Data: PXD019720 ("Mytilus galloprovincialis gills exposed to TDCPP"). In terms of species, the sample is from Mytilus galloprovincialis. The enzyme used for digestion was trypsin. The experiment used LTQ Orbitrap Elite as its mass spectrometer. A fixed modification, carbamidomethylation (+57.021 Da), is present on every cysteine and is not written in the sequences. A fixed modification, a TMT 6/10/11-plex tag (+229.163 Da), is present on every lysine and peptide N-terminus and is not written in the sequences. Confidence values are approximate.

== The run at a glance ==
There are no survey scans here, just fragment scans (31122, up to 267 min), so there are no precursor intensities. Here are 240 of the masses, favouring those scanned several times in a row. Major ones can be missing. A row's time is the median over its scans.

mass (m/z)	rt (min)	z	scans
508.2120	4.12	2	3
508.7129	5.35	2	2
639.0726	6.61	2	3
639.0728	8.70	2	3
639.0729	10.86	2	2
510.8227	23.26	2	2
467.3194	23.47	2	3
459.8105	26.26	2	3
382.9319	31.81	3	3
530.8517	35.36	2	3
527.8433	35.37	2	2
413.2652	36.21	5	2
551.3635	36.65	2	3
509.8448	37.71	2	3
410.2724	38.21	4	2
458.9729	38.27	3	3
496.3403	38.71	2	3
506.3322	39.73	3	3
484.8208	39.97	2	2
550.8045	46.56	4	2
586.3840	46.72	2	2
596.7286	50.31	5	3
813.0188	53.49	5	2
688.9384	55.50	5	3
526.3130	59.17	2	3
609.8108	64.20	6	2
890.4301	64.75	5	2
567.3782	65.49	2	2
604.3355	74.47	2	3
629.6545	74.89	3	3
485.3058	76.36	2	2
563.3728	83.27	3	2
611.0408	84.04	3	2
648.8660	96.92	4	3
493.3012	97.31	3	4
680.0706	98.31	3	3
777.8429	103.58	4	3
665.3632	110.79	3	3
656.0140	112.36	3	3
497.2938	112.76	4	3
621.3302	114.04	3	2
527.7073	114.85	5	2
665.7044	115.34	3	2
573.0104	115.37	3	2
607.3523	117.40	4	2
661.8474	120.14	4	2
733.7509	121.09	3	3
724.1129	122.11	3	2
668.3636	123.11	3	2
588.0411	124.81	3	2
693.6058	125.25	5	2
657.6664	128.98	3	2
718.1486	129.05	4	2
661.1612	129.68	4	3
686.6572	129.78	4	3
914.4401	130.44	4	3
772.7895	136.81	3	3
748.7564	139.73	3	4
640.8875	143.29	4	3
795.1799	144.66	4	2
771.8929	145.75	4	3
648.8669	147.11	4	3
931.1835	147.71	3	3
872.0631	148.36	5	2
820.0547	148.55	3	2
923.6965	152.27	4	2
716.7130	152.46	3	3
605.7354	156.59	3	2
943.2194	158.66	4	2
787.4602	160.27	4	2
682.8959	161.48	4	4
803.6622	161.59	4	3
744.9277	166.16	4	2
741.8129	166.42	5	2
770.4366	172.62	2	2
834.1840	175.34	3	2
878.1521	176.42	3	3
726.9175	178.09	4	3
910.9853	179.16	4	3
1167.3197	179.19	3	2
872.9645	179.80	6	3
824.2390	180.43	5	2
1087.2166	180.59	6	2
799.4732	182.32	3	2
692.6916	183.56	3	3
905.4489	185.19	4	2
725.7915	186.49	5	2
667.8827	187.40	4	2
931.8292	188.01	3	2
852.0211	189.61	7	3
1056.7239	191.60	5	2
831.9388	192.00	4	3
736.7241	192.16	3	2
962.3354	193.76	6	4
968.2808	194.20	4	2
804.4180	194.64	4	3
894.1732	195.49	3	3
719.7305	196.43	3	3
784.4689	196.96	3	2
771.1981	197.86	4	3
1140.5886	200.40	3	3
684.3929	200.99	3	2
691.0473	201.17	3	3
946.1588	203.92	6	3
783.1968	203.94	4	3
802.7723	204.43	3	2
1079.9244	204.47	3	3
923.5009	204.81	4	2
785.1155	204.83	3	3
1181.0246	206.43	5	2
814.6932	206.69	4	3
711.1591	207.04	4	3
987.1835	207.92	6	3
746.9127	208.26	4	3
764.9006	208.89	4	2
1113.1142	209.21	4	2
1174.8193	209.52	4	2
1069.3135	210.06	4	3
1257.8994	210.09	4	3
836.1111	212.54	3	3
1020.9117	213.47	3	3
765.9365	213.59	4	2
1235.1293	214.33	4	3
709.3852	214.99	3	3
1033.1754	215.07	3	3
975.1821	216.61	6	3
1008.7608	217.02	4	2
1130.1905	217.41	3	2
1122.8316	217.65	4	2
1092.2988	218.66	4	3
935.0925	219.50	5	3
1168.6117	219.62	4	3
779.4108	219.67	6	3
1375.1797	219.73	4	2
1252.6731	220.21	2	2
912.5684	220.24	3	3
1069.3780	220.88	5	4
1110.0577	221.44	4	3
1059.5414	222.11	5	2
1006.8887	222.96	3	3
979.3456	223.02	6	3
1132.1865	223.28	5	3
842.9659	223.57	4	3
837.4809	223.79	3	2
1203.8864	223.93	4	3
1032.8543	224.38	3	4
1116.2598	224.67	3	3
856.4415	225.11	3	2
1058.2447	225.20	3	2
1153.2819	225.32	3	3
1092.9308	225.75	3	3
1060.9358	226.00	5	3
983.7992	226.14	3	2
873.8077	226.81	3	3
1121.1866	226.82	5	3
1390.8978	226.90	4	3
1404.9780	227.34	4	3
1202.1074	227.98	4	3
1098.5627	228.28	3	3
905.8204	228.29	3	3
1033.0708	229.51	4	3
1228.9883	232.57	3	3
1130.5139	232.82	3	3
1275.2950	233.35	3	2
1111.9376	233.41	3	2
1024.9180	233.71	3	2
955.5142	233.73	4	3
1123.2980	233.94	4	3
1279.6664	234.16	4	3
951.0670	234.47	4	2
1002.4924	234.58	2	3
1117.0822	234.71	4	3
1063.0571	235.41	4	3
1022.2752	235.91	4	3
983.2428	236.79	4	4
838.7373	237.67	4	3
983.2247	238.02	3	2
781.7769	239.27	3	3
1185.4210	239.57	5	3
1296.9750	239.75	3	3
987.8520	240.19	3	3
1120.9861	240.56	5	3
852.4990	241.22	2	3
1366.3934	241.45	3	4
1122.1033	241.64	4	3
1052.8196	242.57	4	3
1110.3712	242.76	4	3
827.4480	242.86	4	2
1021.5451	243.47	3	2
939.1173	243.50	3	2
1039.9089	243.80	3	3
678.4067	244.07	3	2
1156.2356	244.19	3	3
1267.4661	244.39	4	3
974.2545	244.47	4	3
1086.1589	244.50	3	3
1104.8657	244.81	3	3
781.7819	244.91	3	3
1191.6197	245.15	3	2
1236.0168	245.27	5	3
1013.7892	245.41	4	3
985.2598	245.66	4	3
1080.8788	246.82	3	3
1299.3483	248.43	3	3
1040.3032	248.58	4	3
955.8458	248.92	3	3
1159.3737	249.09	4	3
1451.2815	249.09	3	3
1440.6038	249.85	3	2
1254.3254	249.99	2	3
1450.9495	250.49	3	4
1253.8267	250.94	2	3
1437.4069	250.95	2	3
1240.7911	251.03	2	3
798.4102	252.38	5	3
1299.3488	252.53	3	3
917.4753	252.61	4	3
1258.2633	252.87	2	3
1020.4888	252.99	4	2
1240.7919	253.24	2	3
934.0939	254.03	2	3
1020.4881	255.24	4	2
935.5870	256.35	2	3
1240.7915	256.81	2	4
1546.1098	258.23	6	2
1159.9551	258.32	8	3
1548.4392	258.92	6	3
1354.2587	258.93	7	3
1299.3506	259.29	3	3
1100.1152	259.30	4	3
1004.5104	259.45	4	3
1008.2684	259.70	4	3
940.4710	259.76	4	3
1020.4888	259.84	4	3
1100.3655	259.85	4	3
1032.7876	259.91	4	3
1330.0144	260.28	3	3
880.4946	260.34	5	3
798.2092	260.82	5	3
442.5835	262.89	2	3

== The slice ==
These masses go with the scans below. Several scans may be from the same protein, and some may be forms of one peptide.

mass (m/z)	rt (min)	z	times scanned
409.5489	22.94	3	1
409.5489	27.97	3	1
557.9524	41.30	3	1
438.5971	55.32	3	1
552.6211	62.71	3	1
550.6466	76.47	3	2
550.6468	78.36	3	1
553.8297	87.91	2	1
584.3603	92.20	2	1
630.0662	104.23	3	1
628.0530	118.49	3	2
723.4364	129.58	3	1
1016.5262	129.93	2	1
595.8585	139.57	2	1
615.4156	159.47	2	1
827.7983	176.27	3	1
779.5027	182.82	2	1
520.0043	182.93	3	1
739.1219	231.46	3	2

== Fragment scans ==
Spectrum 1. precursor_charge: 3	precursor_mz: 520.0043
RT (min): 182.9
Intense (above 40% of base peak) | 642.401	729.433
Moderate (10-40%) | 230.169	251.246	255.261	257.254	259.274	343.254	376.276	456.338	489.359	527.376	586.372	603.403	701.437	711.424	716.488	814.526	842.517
Candidates, best first:
1. IIADSILNLK (confidence 0.99)
Fragment annotation:
230.17 intact tag
343.25 b_1
376.28 y_1
456.34 b_2
489.36 y_2
527.38 b_3
586.37 y_3-17
603.40 y_3
642.40 b_4
701.44 a_5
711.42 b_5-18
716.49 y_4
729.43 b_5
814.53 a_6
842.52 b_6

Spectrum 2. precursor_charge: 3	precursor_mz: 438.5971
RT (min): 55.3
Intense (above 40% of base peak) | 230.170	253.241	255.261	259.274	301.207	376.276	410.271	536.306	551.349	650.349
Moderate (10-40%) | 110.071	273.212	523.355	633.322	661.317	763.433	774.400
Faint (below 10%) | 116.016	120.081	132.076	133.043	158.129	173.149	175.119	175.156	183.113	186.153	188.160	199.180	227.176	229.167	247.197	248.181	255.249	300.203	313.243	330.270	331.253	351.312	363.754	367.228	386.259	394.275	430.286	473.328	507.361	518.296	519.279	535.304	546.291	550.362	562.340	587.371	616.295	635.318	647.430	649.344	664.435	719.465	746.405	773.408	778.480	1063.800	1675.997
Candidates, best first:
1. AHLINCK (confidence 0.85)
2. other (confidence 0.15)
Fragment annotation:
110.07 Imm-H
133.04 Imm-C(cam)
199.18 internal-LI-28
227.18 internal-LI
230.17 intact tag
273.21 a_1
301.21 b_1
376.28 y_1
410.27 a_2
518.30 y_2-18
519.28 y_2-17
523.36 a_3
536.31 y_2
551.35 b_3
633.32 y_3-17
650.35 y_3
664.44 b_4
746.41 y_4-17
763.43 y_4
778.48 b_5

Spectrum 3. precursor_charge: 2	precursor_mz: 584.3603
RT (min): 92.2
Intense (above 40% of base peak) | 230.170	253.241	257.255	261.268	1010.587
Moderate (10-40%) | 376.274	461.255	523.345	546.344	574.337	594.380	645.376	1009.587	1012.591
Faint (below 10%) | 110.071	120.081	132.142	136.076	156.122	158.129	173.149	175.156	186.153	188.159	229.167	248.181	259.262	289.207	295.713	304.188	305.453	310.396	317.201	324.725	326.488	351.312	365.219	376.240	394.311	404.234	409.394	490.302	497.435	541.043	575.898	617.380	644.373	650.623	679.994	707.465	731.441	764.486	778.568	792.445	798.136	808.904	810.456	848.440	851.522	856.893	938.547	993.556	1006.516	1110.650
Candidates, best first:
1. SSGIAFK (confidence 0.99)
Fragment annotation:
120.08 Imm-F
230.17 intact tag
289.21 a_1
317.20 b_1
376.24 a_2
376.27 y_1
404.23 b_2
461.26 b_3
523.35 y_2
546.34 a_4
574.34 b_4
594.38 y_3
617.38 a_5
645.38 b_5
707.47 y_4
764.49 y_5
792.45 b_6
851.52 y_6

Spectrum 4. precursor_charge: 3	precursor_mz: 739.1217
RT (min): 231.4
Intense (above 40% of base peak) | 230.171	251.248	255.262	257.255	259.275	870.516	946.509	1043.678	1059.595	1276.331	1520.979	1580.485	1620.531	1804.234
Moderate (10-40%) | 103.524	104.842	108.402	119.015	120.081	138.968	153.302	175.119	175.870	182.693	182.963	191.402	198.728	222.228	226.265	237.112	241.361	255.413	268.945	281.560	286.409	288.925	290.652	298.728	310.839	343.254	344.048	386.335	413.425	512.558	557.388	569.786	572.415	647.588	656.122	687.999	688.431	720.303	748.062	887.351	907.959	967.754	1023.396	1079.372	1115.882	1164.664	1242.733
Candidates, best first:
1. LTLMEEILLLGLKDR (confidence 0.90)
Fragment annotation:
175.12 y_1
230.17 intact tag
343.25 b_1
557.39 b_3
688.43 b_4
946.51 b_6
1043.68 y_7
1059.60 b_7

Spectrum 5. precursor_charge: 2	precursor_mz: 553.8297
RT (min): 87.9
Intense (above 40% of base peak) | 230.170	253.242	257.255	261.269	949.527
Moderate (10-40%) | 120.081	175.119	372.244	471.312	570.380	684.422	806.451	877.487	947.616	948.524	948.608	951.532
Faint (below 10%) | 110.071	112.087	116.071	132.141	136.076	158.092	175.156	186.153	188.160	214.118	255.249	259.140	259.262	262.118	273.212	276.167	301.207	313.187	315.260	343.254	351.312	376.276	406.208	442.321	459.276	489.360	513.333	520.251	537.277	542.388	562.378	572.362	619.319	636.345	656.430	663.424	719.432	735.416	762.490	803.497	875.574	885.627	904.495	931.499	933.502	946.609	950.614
Candidates, best first:
1. AAVVNFTR (confidence 0.99)
Fragment annotation:
112.09 Imm-R-17
120.08 Imm-F
158.09 y_1-17
175.12 y_1
230.17 intact tag
259.14 y_2-17
273.21 a_1
276.17 y_2
301.21 b_1
313.19 internal-VVN
372.24 b_2
406.21 y_3-17
471.31 b_3
520.25 y_4-17
537.28 y_4
542.39 a_4
570.38 b_4
619.32 y_5-17
636.35 y_5
656.43 a_5
684.42 b_5
735.42 y_6
806.45 y_7

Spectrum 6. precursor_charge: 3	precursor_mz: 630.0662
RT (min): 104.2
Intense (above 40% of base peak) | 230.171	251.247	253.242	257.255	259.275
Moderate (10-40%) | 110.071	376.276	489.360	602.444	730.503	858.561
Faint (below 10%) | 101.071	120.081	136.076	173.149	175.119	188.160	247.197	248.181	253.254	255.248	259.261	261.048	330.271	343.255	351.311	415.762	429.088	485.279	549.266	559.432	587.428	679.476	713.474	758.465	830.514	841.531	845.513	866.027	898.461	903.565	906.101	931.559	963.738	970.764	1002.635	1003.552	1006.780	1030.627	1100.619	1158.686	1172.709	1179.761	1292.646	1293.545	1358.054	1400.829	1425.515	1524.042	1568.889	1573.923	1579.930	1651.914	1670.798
Candidates, best first:
1. KENTVQQLLK (confidence 0.99)
Fragment annotation:
101.07 Imm-Q
230.17 intact tag
376.28 y_1
415.76 b_3^2
489.36 y_2
559.43 a_1
587.43 b_1
602.44 y_3
713.47 y_4-17
730.50 y_4
830.51 b_3
841.53 y_5-17
858.56 y_5
903.57 a_4
931.56 b_4
1002.64 a_5
1030.63 b_5
1158.69 b_6
1172.71 y_8

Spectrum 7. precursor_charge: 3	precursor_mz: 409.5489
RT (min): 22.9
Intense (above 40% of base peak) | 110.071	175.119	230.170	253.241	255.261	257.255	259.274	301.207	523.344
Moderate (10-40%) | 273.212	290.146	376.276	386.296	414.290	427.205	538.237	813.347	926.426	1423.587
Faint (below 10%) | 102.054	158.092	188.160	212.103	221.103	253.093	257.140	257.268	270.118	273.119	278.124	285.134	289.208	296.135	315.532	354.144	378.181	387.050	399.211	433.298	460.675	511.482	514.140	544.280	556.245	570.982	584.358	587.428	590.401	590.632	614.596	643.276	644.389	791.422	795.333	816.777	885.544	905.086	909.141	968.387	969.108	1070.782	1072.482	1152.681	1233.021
Candidates, best first:
1. ALTS(-h2o)SEHDR (confidence 0.60)
2. ALT(-h2o)SSEHDR (confidence 0.25)
3. other (confidence 0.15)
Same sequence; the site is what is uncertain.
Fragment annotation for the first candidate:
102.05 Imm-E
110.07 Imm-H
158.09 y_1-17
175.12 y_1
230.17 intact tag
270.12 y_4-17^2
273.12 y_2-17
273.21 a_1
290.15 y_2
301.21 b_1
386.30 a_2
414.29 b_2
427.21 y_3
538.24 y_4-18
556.25 y_4
584.36 b_4
643.28 y_5
795.33 y_7-18
813.35 y_7
926.43 y_8

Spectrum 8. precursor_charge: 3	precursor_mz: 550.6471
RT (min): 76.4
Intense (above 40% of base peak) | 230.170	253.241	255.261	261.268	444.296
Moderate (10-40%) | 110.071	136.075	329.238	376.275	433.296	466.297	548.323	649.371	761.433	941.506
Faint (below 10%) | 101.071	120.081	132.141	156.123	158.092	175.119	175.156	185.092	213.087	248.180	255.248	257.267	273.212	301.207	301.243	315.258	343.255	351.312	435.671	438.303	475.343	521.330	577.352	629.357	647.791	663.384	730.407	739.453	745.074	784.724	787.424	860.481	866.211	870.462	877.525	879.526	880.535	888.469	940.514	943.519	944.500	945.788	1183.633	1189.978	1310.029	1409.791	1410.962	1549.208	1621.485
Candidates, best first:
1. VHYTGTLTN(deam)GK (confidence 0.90)
Fragment annotation:
110.07 Imm-H
136.08 Imm-Y
230.17 intact tag
301.24 a_1
329.24 b_1
376.28 y_1
433.30 y_2
438.30 a_2
466.30 b_2
548.32 y_3
629.36 b_3
649.37 y_4
730.41 b_4
787.42 b_5
860.48 a_6
870.46 b_6-18
888.47 b_6

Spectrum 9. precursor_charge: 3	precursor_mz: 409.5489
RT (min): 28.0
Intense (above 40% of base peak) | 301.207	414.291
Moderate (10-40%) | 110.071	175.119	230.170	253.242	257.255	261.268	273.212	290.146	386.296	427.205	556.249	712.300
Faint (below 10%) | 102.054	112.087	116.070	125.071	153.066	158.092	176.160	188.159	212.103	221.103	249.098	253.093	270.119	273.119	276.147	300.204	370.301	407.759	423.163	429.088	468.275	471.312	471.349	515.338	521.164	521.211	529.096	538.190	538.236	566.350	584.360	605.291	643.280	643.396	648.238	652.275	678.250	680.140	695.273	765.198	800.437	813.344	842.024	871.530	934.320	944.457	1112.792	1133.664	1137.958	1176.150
Candidates, best first:
1. ALTS(-h2o)SEHDR (confidence 0.90)
Fragment annotation:
102.05 Imm-E
110.07 Imm-H
112.09 Imm-R-17
158.09 y_1-17
175.12 y_1
230.17 intact tag
253.09 internal-HD
273.12 y_2-17
273.21 a_1
290.15 y_2
301.21 b_1
386.30 a_2
414.29 b_2
423.16 internal-S(-h2o)SEH
427.21 y_3
515.34 b_3
538.24 y_4-18
556.25 y_4
566.35 b_4-18
584.36 b_4
643.28 y_5
695.27 y_6-17
712.30 y_6
800.44 b_6
813.34 y_7

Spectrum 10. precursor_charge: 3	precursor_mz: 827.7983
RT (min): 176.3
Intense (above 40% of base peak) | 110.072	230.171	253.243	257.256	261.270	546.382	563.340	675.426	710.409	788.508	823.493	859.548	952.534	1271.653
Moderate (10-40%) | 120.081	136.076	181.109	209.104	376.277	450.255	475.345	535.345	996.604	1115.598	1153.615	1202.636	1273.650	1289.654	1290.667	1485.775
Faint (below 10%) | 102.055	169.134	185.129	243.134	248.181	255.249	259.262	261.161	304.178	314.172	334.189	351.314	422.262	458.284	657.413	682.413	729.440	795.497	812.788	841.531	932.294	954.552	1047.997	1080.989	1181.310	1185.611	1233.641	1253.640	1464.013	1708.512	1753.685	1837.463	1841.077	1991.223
Candidates, best first:
1. GYIFIEYSSPVHALEAVK (confidence 0.99)
Fragment annotation:
102.06 Imm-E
110.07 Imm-H
120.08 Imm-F
136.08 Imm-Y
181.11 internal-HA-28
185.13 internal-AL
209.10 internal-HA
230.17 intact tag
243.13 internal-IE
261.16 internal-IF
314.17 internal-ALE
334.19 internal-PVH
376.28 y_1
422.26 a_2
450.26 b_2
475.35 y_2
535.35 a_3
546.38 y_3
563.34 b_3
657.41 y_4-18
675.43 y_4
682.41 a_4
710.41 b_4
788.51 y_5
795.50 a_5
823.49 b_5
841.53 y_6-18
859.55 y_6
952.53 b_6
996.60 y_7
1115.60 b_7
1202.64 b_8
1271.65 b_9-18
1289.65 b_9
1290.67 b_9 iso1
1485.78 b_11

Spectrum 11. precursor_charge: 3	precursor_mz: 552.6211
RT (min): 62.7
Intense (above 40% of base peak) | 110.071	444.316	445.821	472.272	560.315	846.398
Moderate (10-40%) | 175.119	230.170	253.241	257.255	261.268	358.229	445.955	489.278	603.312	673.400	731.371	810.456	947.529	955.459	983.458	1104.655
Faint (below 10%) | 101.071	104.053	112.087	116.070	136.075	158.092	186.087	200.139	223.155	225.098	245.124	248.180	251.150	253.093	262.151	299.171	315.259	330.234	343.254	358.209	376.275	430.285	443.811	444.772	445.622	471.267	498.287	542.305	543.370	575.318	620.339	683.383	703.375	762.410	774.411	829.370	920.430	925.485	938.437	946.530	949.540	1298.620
Candidates, best first:
1. QNMQDHIANISR (confidence 0.99)
Fragment annotation:
101.07 Imm-Q
104.05 Imm-M
110.07 Imm-H
112.09 Imm-R-17
158.09 y_1-17
175.12 y_1
186.09 internal-AN
223.16 internal-HI-28
225.10 internal-DH-28
230.17 intact tag
245.12 y_2-17
251.15 internal-HI
253.09 internal-DH
262.15 y_2
299.17 internal-IAN
330.23 a_1
358.21 y_3-17
358.23 b_1
471.27 y_4-18
472.27 b_2
489.28 y_4
542.31 y_5-18
560.32 y_5
575.32 a_3
603.31 b_3
673.40 y_6
703.38 a_4
731.37 b_4
810.46 y_7
829.37 b_5-17
846.40 b_5
925.49 y_8
955.46 a_6
983.46 b_6
1298.62 y_11

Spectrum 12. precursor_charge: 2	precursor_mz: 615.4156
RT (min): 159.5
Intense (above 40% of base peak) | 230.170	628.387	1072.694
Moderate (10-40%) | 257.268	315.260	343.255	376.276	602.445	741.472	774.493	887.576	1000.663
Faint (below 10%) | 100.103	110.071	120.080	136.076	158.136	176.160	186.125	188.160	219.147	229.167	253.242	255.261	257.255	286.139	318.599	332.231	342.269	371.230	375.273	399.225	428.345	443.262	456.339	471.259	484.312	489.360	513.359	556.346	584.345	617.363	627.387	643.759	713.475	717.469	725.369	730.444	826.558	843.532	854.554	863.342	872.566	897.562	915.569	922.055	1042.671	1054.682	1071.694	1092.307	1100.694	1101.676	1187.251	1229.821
Candidates, best first:
1. LLGDLLK (confidence 0.95)
Fragment annotation:
230.17 intact tag
286.14 internal-LGD
315.26 a_1
343.26 b_1
376.28 y_1
399.23 internal-LGDL
428.35 a_2
456.34 b_2
489.36 y_2
513.36 b_3
602.45 y_3
628.39 b_4
713.48 a_5
717.47 y_4
741.47 b_5
774.49 y_5
826.56 a_6
854.55 b_6
887.58 y_6
1229.82 precursor

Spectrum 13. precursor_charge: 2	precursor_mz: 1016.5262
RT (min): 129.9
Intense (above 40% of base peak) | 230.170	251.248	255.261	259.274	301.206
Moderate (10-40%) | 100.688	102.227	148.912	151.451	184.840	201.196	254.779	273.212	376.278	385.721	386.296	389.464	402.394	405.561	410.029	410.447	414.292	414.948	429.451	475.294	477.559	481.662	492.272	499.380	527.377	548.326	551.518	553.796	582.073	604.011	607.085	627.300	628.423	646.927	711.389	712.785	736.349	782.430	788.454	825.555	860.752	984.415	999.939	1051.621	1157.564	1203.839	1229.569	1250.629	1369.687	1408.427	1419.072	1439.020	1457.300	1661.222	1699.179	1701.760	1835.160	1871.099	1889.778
Candidates, best first:
1. AILTCSPDYAYGDK (confidence 0.99)
Fragment annotation:
230.17 intact tag
273.21 a_1
301.21 b_1
376.28 y_1
386.30 a_2
414.29 b_2
499.38 a_3
527.38 b_3
548.33 y_3
628.42 b_4
711.39 y_4
782.43 y_5
788.45 b_5
1157.56 y_8
1250.63 b_9

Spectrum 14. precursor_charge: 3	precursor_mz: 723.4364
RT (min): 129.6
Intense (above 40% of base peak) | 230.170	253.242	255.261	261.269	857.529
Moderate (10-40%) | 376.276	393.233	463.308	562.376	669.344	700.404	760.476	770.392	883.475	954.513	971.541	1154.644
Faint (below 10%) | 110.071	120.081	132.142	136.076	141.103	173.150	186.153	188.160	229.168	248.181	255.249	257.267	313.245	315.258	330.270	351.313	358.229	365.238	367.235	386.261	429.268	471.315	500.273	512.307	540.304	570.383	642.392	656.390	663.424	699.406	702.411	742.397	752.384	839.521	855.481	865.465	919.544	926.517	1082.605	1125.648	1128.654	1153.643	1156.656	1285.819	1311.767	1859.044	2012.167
Candidates, best first:
1. YFETLAKPPTVSK (confidence 0.99)
Fragment annotation:
120.08 Imm-F
136.08 Imm-Y
230.17 intact tag
365.24 a_1
376.28 y_1
393.23 b_1
429.27 y_6^2
463.31 y_2
512.31 a_2
540.30 b_2
562.38 y_3
656.39 b_7^2
663.42 y_4
669.34 b_3
742.40 a_4
752.38 b_4-18
760.48 y_5
770.39 b_4
839.52 y_6-18
855.48 a_5
857.53 y_6
865.47 b_5-18
883.48 b_5
926.52 a_6
954.51 b_6
1285.82 y_8
1311.77 b_7

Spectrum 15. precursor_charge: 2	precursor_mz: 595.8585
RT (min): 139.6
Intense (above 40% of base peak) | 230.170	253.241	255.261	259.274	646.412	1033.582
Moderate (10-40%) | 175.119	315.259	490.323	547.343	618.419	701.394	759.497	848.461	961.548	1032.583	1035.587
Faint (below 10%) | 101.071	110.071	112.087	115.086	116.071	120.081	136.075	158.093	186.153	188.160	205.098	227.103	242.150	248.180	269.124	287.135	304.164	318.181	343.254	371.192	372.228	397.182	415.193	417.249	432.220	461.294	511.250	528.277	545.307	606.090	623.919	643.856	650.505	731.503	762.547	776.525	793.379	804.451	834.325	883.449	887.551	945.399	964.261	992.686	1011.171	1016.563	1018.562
Candidates, best first:
1. LFGVLQER (confidence 0.99)
Fragment annotation:
101.07 Imm-Q
112.09 Imm-R-17
120.08 Imm-F
158.09 y_1-17
175.12 y_1
230.17 intact tag
287.14 y_2-17
304.16 y_2
315.26 a_1
343.25 b_1
371.19 internal-LQE
415.19 y_3-17
417.25 internal-FGVL
432.22 y_3
490.32 b_2
528.28 y_4-17
545.31 y_4
547.34 b_3
618.42 a_4
646.41 b_4
701.39 y_6
731.50 a_5
759.50 b_5
848.46 y_7
887.55 b_6

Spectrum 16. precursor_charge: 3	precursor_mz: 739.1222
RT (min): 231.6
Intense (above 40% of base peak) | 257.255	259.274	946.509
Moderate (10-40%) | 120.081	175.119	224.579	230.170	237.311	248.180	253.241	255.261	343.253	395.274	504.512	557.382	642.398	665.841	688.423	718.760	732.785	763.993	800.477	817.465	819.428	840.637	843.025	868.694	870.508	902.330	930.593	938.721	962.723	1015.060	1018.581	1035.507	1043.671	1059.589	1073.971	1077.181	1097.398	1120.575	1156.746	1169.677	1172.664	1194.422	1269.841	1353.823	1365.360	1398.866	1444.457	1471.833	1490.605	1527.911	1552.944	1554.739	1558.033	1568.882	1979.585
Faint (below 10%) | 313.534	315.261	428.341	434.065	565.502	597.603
Same precursor as scan 4 and at about the same time. Recurring here: scan 4's b_1, b_3, b_4, b_6, b_7, y_1 and y_7.
Candidates, best first:
1. LTLMEEILLLGLKDR (confidence 0.99)
Fragment annotation:
175.12 y_1
230.17 intact tag
315.26 a_1
343.25 b_1
557.38 b_3
688.42 b_4
800.48 y_5-17
817.47 b_5
930.59 y_6
946.51 b_6
1043.67 y_7
1059.59 b_7
1156.75 y_8
1172.66 b_8
1269.84 y_9
1527.91 y_11

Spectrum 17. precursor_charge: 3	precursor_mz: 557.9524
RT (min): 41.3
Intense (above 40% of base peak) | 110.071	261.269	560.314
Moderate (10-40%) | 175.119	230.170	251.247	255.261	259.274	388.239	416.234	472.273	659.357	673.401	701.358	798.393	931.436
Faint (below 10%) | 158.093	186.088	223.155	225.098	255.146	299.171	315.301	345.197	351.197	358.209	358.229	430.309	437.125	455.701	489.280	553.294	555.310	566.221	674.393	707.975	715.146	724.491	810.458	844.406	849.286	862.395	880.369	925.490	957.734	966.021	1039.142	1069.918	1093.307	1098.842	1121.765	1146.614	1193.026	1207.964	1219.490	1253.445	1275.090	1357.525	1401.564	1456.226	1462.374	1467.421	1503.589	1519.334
Against scan 11, the neutral mass is about 15.99 Da heavier. Shared peaks include that scan's b_1, b_2, y_1, y_4, y_5, y_6, y_7 and y_8. Moved by the same mass: that scan's b_5 to 862.40.
Candidates, best first:
1. QNM(ox)QDHIANISR (confidence 0.99)
Fragment annotation:
110.07 Imm-H
158.09 y_1-17
175.12 y_1
230.17 intact tag
299.17 internal-IAN
358.21 y_3-17
358.23 b_1
472.27 b_2
489.28 y_4
555.31 b_3-64
560.31 y_5
673.40 y_6
798.39 b_5-64
810.46 y_7
862.40 b_5
925.49 y_8

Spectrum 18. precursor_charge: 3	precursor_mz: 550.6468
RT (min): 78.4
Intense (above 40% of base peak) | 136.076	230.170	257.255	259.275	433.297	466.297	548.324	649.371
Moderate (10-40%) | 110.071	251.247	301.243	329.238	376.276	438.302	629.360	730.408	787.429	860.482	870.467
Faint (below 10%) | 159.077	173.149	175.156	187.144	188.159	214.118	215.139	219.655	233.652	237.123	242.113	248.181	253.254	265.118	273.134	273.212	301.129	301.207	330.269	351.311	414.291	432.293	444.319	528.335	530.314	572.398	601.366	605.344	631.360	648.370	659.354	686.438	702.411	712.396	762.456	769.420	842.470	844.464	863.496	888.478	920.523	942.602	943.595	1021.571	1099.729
The same precursor as scan 8, but 2 min later. The peaks in common include that scan's b_3, b_4, b_5, b_6, y_1, y_2, y_3 and y_4.
Candidates, best first:
1. VHYTGTLTN(deam)GK (confidence 0.99)
Fragment annotation:
110.07 Imm-H
136.08 Imm-Y
159.08 internal-TG
187.14 internal-TL-28
215.14 internal-TL
230.17 intact tag
233.65 b_2^2
237.12 internal-YT-28
265.12 internal-YT
273.13 internal-HY-28
301.13 internal-HY
301.24 a_1
329.24 b_1
376.28 y_1
433.30 y_2
438.30 a_2
466.30 b_2
530.31 y_3-18
548.32 y_3
601.37 a_3
629.36 b_3
631.36 y_4-18
649.37 y_4
702.41 a_4
712.40 b_4-18
730.41 b_4
762.46 y_5
769.42 b_5-18
787.43 b_5
860.48 a_6
863.50 y_6
870.47 b_6-18
888.48 b_6
920.52 y_7
1021.57 y_8

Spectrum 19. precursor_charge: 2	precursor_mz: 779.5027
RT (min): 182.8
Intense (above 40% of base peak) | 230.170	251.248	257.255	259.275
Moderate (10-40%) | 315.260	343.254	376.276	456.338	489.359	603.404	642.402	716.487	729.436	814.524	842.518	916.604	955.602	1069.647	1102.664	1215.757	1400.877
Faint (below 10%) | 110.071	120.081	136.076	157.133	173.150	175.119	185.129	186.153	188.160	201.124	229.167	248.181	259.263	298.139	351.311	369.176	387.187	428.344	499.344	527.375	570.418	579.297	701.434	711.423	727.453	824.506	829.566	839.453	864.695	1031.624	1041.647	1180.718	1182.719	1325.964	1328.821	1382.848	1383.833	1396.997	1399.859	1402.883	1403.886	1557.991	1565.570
The same neutral mass as scan 1, at another charge and at about the same time. Shared peaks include that scan's b_3, b_4, b_5, b_6, y_1, y_2, y_3 and y_4.
Candidates, best first:
1. IIADSILNLK (confidence 0.99)
Fragment annotation:
157.13 internal-IA-28
185.13 internal-IA
201.12 internal-SI
230.17 intact tag
315.26 a_1
343.25 b_1
376.28 y_1
387.19 internal-IADS
428.34 a_2
456.34 b_2
489.36 y_2
527.38 b_3
603.40 y_3
642.40 b_4
711.42 b_5-18
716.49 y_4
729.44 b_5
814.52 a_6
824.51 b_6-18
829.57 y_5
842.52 b_6
916.60 y_6
955.60 b_7
1031.62 y_7
1041.65 a_8
1069.65 b_8
1102.66 y_8
1182.72 b_9
1215.76 y_9
1557.99 precursor

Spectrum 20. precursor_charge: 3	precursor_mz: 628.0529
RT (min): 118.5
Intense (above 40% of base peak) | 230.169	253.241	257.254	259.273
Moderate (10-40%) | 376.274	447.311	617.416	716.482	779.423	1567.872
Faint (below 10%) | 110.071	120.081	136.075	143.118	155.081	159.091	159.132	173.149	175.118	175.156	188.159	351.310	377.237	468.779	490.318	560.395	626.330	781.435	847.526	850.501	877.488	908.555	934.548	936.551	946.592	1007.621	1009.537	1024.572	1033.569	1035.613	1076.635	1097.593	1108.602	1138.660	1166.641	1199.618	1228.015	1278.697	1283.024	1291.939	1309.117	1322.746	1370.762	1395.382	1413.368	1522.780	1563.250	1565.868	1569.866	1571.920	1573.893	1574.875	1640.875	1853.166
Candidates, best first:
1. GKYEVMVGIAK (confidence 0.99)
Fragment annotation:
136.08 Imm-Y
230.17 intact tag
376.27 y_1
447.31 y_2
468.78 b_4^2
560.40 y_3
617.42 y_4
716.48 y_5
847.53 y_6
908.56 a_4
936.55 b_4
946.59 y_7
1007.62 a_5
1035.61 b_5
1322.75 b_8

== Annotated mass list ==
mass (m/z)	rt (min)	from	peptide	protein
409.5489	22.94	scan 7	ALTS(-h2o)SEHDR (site uncertain)	Rootletin (A0A8B6DRF6)
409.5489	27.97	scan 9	ALTS(-h2o)SEHDR	Rootletin (A0A8B6DRF6)
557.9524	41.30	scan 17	QNM(ox)QDHIANISR	Rootletin (A0A8B6DRF6)
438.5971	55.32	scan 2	AHLINCK	Uncharacterized protein (A0A8B6CXQ1)
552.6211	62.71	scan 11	QNMQDHIANISR	Rootletin (A0A8B6DRF6)
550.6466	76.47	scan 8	VHYTGTLTN(deam)GK	peptidylprolyl isomerase (A0A8B6EBJ6)
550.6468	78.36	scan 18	VHYTGTLTN(deam)GK	peptidylprolyl isomerase (A0A8B6EBJ6)
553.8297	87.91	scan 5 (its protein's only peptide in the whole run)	AAVVNFTR	15-hydroxyprostaglandin dehydrogenase [NAD(+)] (A0A8B6EKZ9) (rests on one peptide)
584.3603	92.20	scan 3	SSGIAFK	Enolase 4 (A0A8B6H7U9)
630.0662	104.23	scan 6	KENTVQQLLK	a variant or close relative of Mitochondria-eating protein (A0A8B6BF25)
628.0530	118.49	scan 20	GKYEVMVGIAK	Enolase 4 (A0A8B6H7U9)
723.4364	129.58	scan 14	YFETLAKPPTVSK	Enolase 4 (A0A8B6H7U9)
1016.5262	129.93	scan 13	AILTCSPDYAYGDK	peptidylprolyl isomerase (A0A8B6EBJ6)
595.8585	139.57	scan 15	LFGVLQER	Uncharacterized protein (A0A8B6CXQ1)
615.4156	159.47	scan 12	LLGDLLK	Eukaryotic translation initiation factor 3 subunit B (A0A8B6GEQ8)
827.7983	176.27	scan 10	GYIFIEYSSPVHALEAVK	Eukaryotic translation initiation factor 3 subunit B (A0A8B6GEQ8)
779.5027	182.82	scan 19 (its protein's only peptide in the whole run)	IIADSILNLK	Histone deacetylase 11 (A0A8B6DMI9) (rests on one peptide)
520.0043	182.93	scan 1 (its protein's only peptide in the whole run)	IIADSILNLK	Histone deacetylase 11 (A0A8B6DMI9) (rests on one peptide)
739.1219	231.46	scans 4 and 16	LTLMEEILLLGLKDR	Golgi phosphoprotein 3 (A0A8B6F603)

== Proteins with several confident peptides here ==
- Scans 2 and 15: 2 peptides of Uncharacterized protein (MGAL_10B001404, A0A8B6CXQ1). These scans cover residues 21-27 and 51-58 of its 302 residues.
- Scans 3, 14 and 20: 3 peptides of Enolase 4 (MGAL_10B090922, A0A8B6H7U9). These scans cover residues 52-64, 410-420 and 490-496 of its 519 residues.
- Scans 7, 9, 11 and 17: 2 peptides of Rootletin (MGAL_10B000947, A0A8B6DRF6). These scans cover residues 84-92 and 170-181 of its 210 residues.
- Scans 8, 13 and 18: 2 peptides of peptidylprolyl isomerase (MGAL_10B090571, A0A8B6EBJ6). These scans cover residues 25-35 and 73-86 of its 210 residues.
- Scans 10 and 12: 2 peptides of Eukaryotic translation initiation factor 3 subunit B (MGAL_10B008945, A0A8B6GEQ8). These scans cover residues 48-54 and 111-128 of its 694 residues.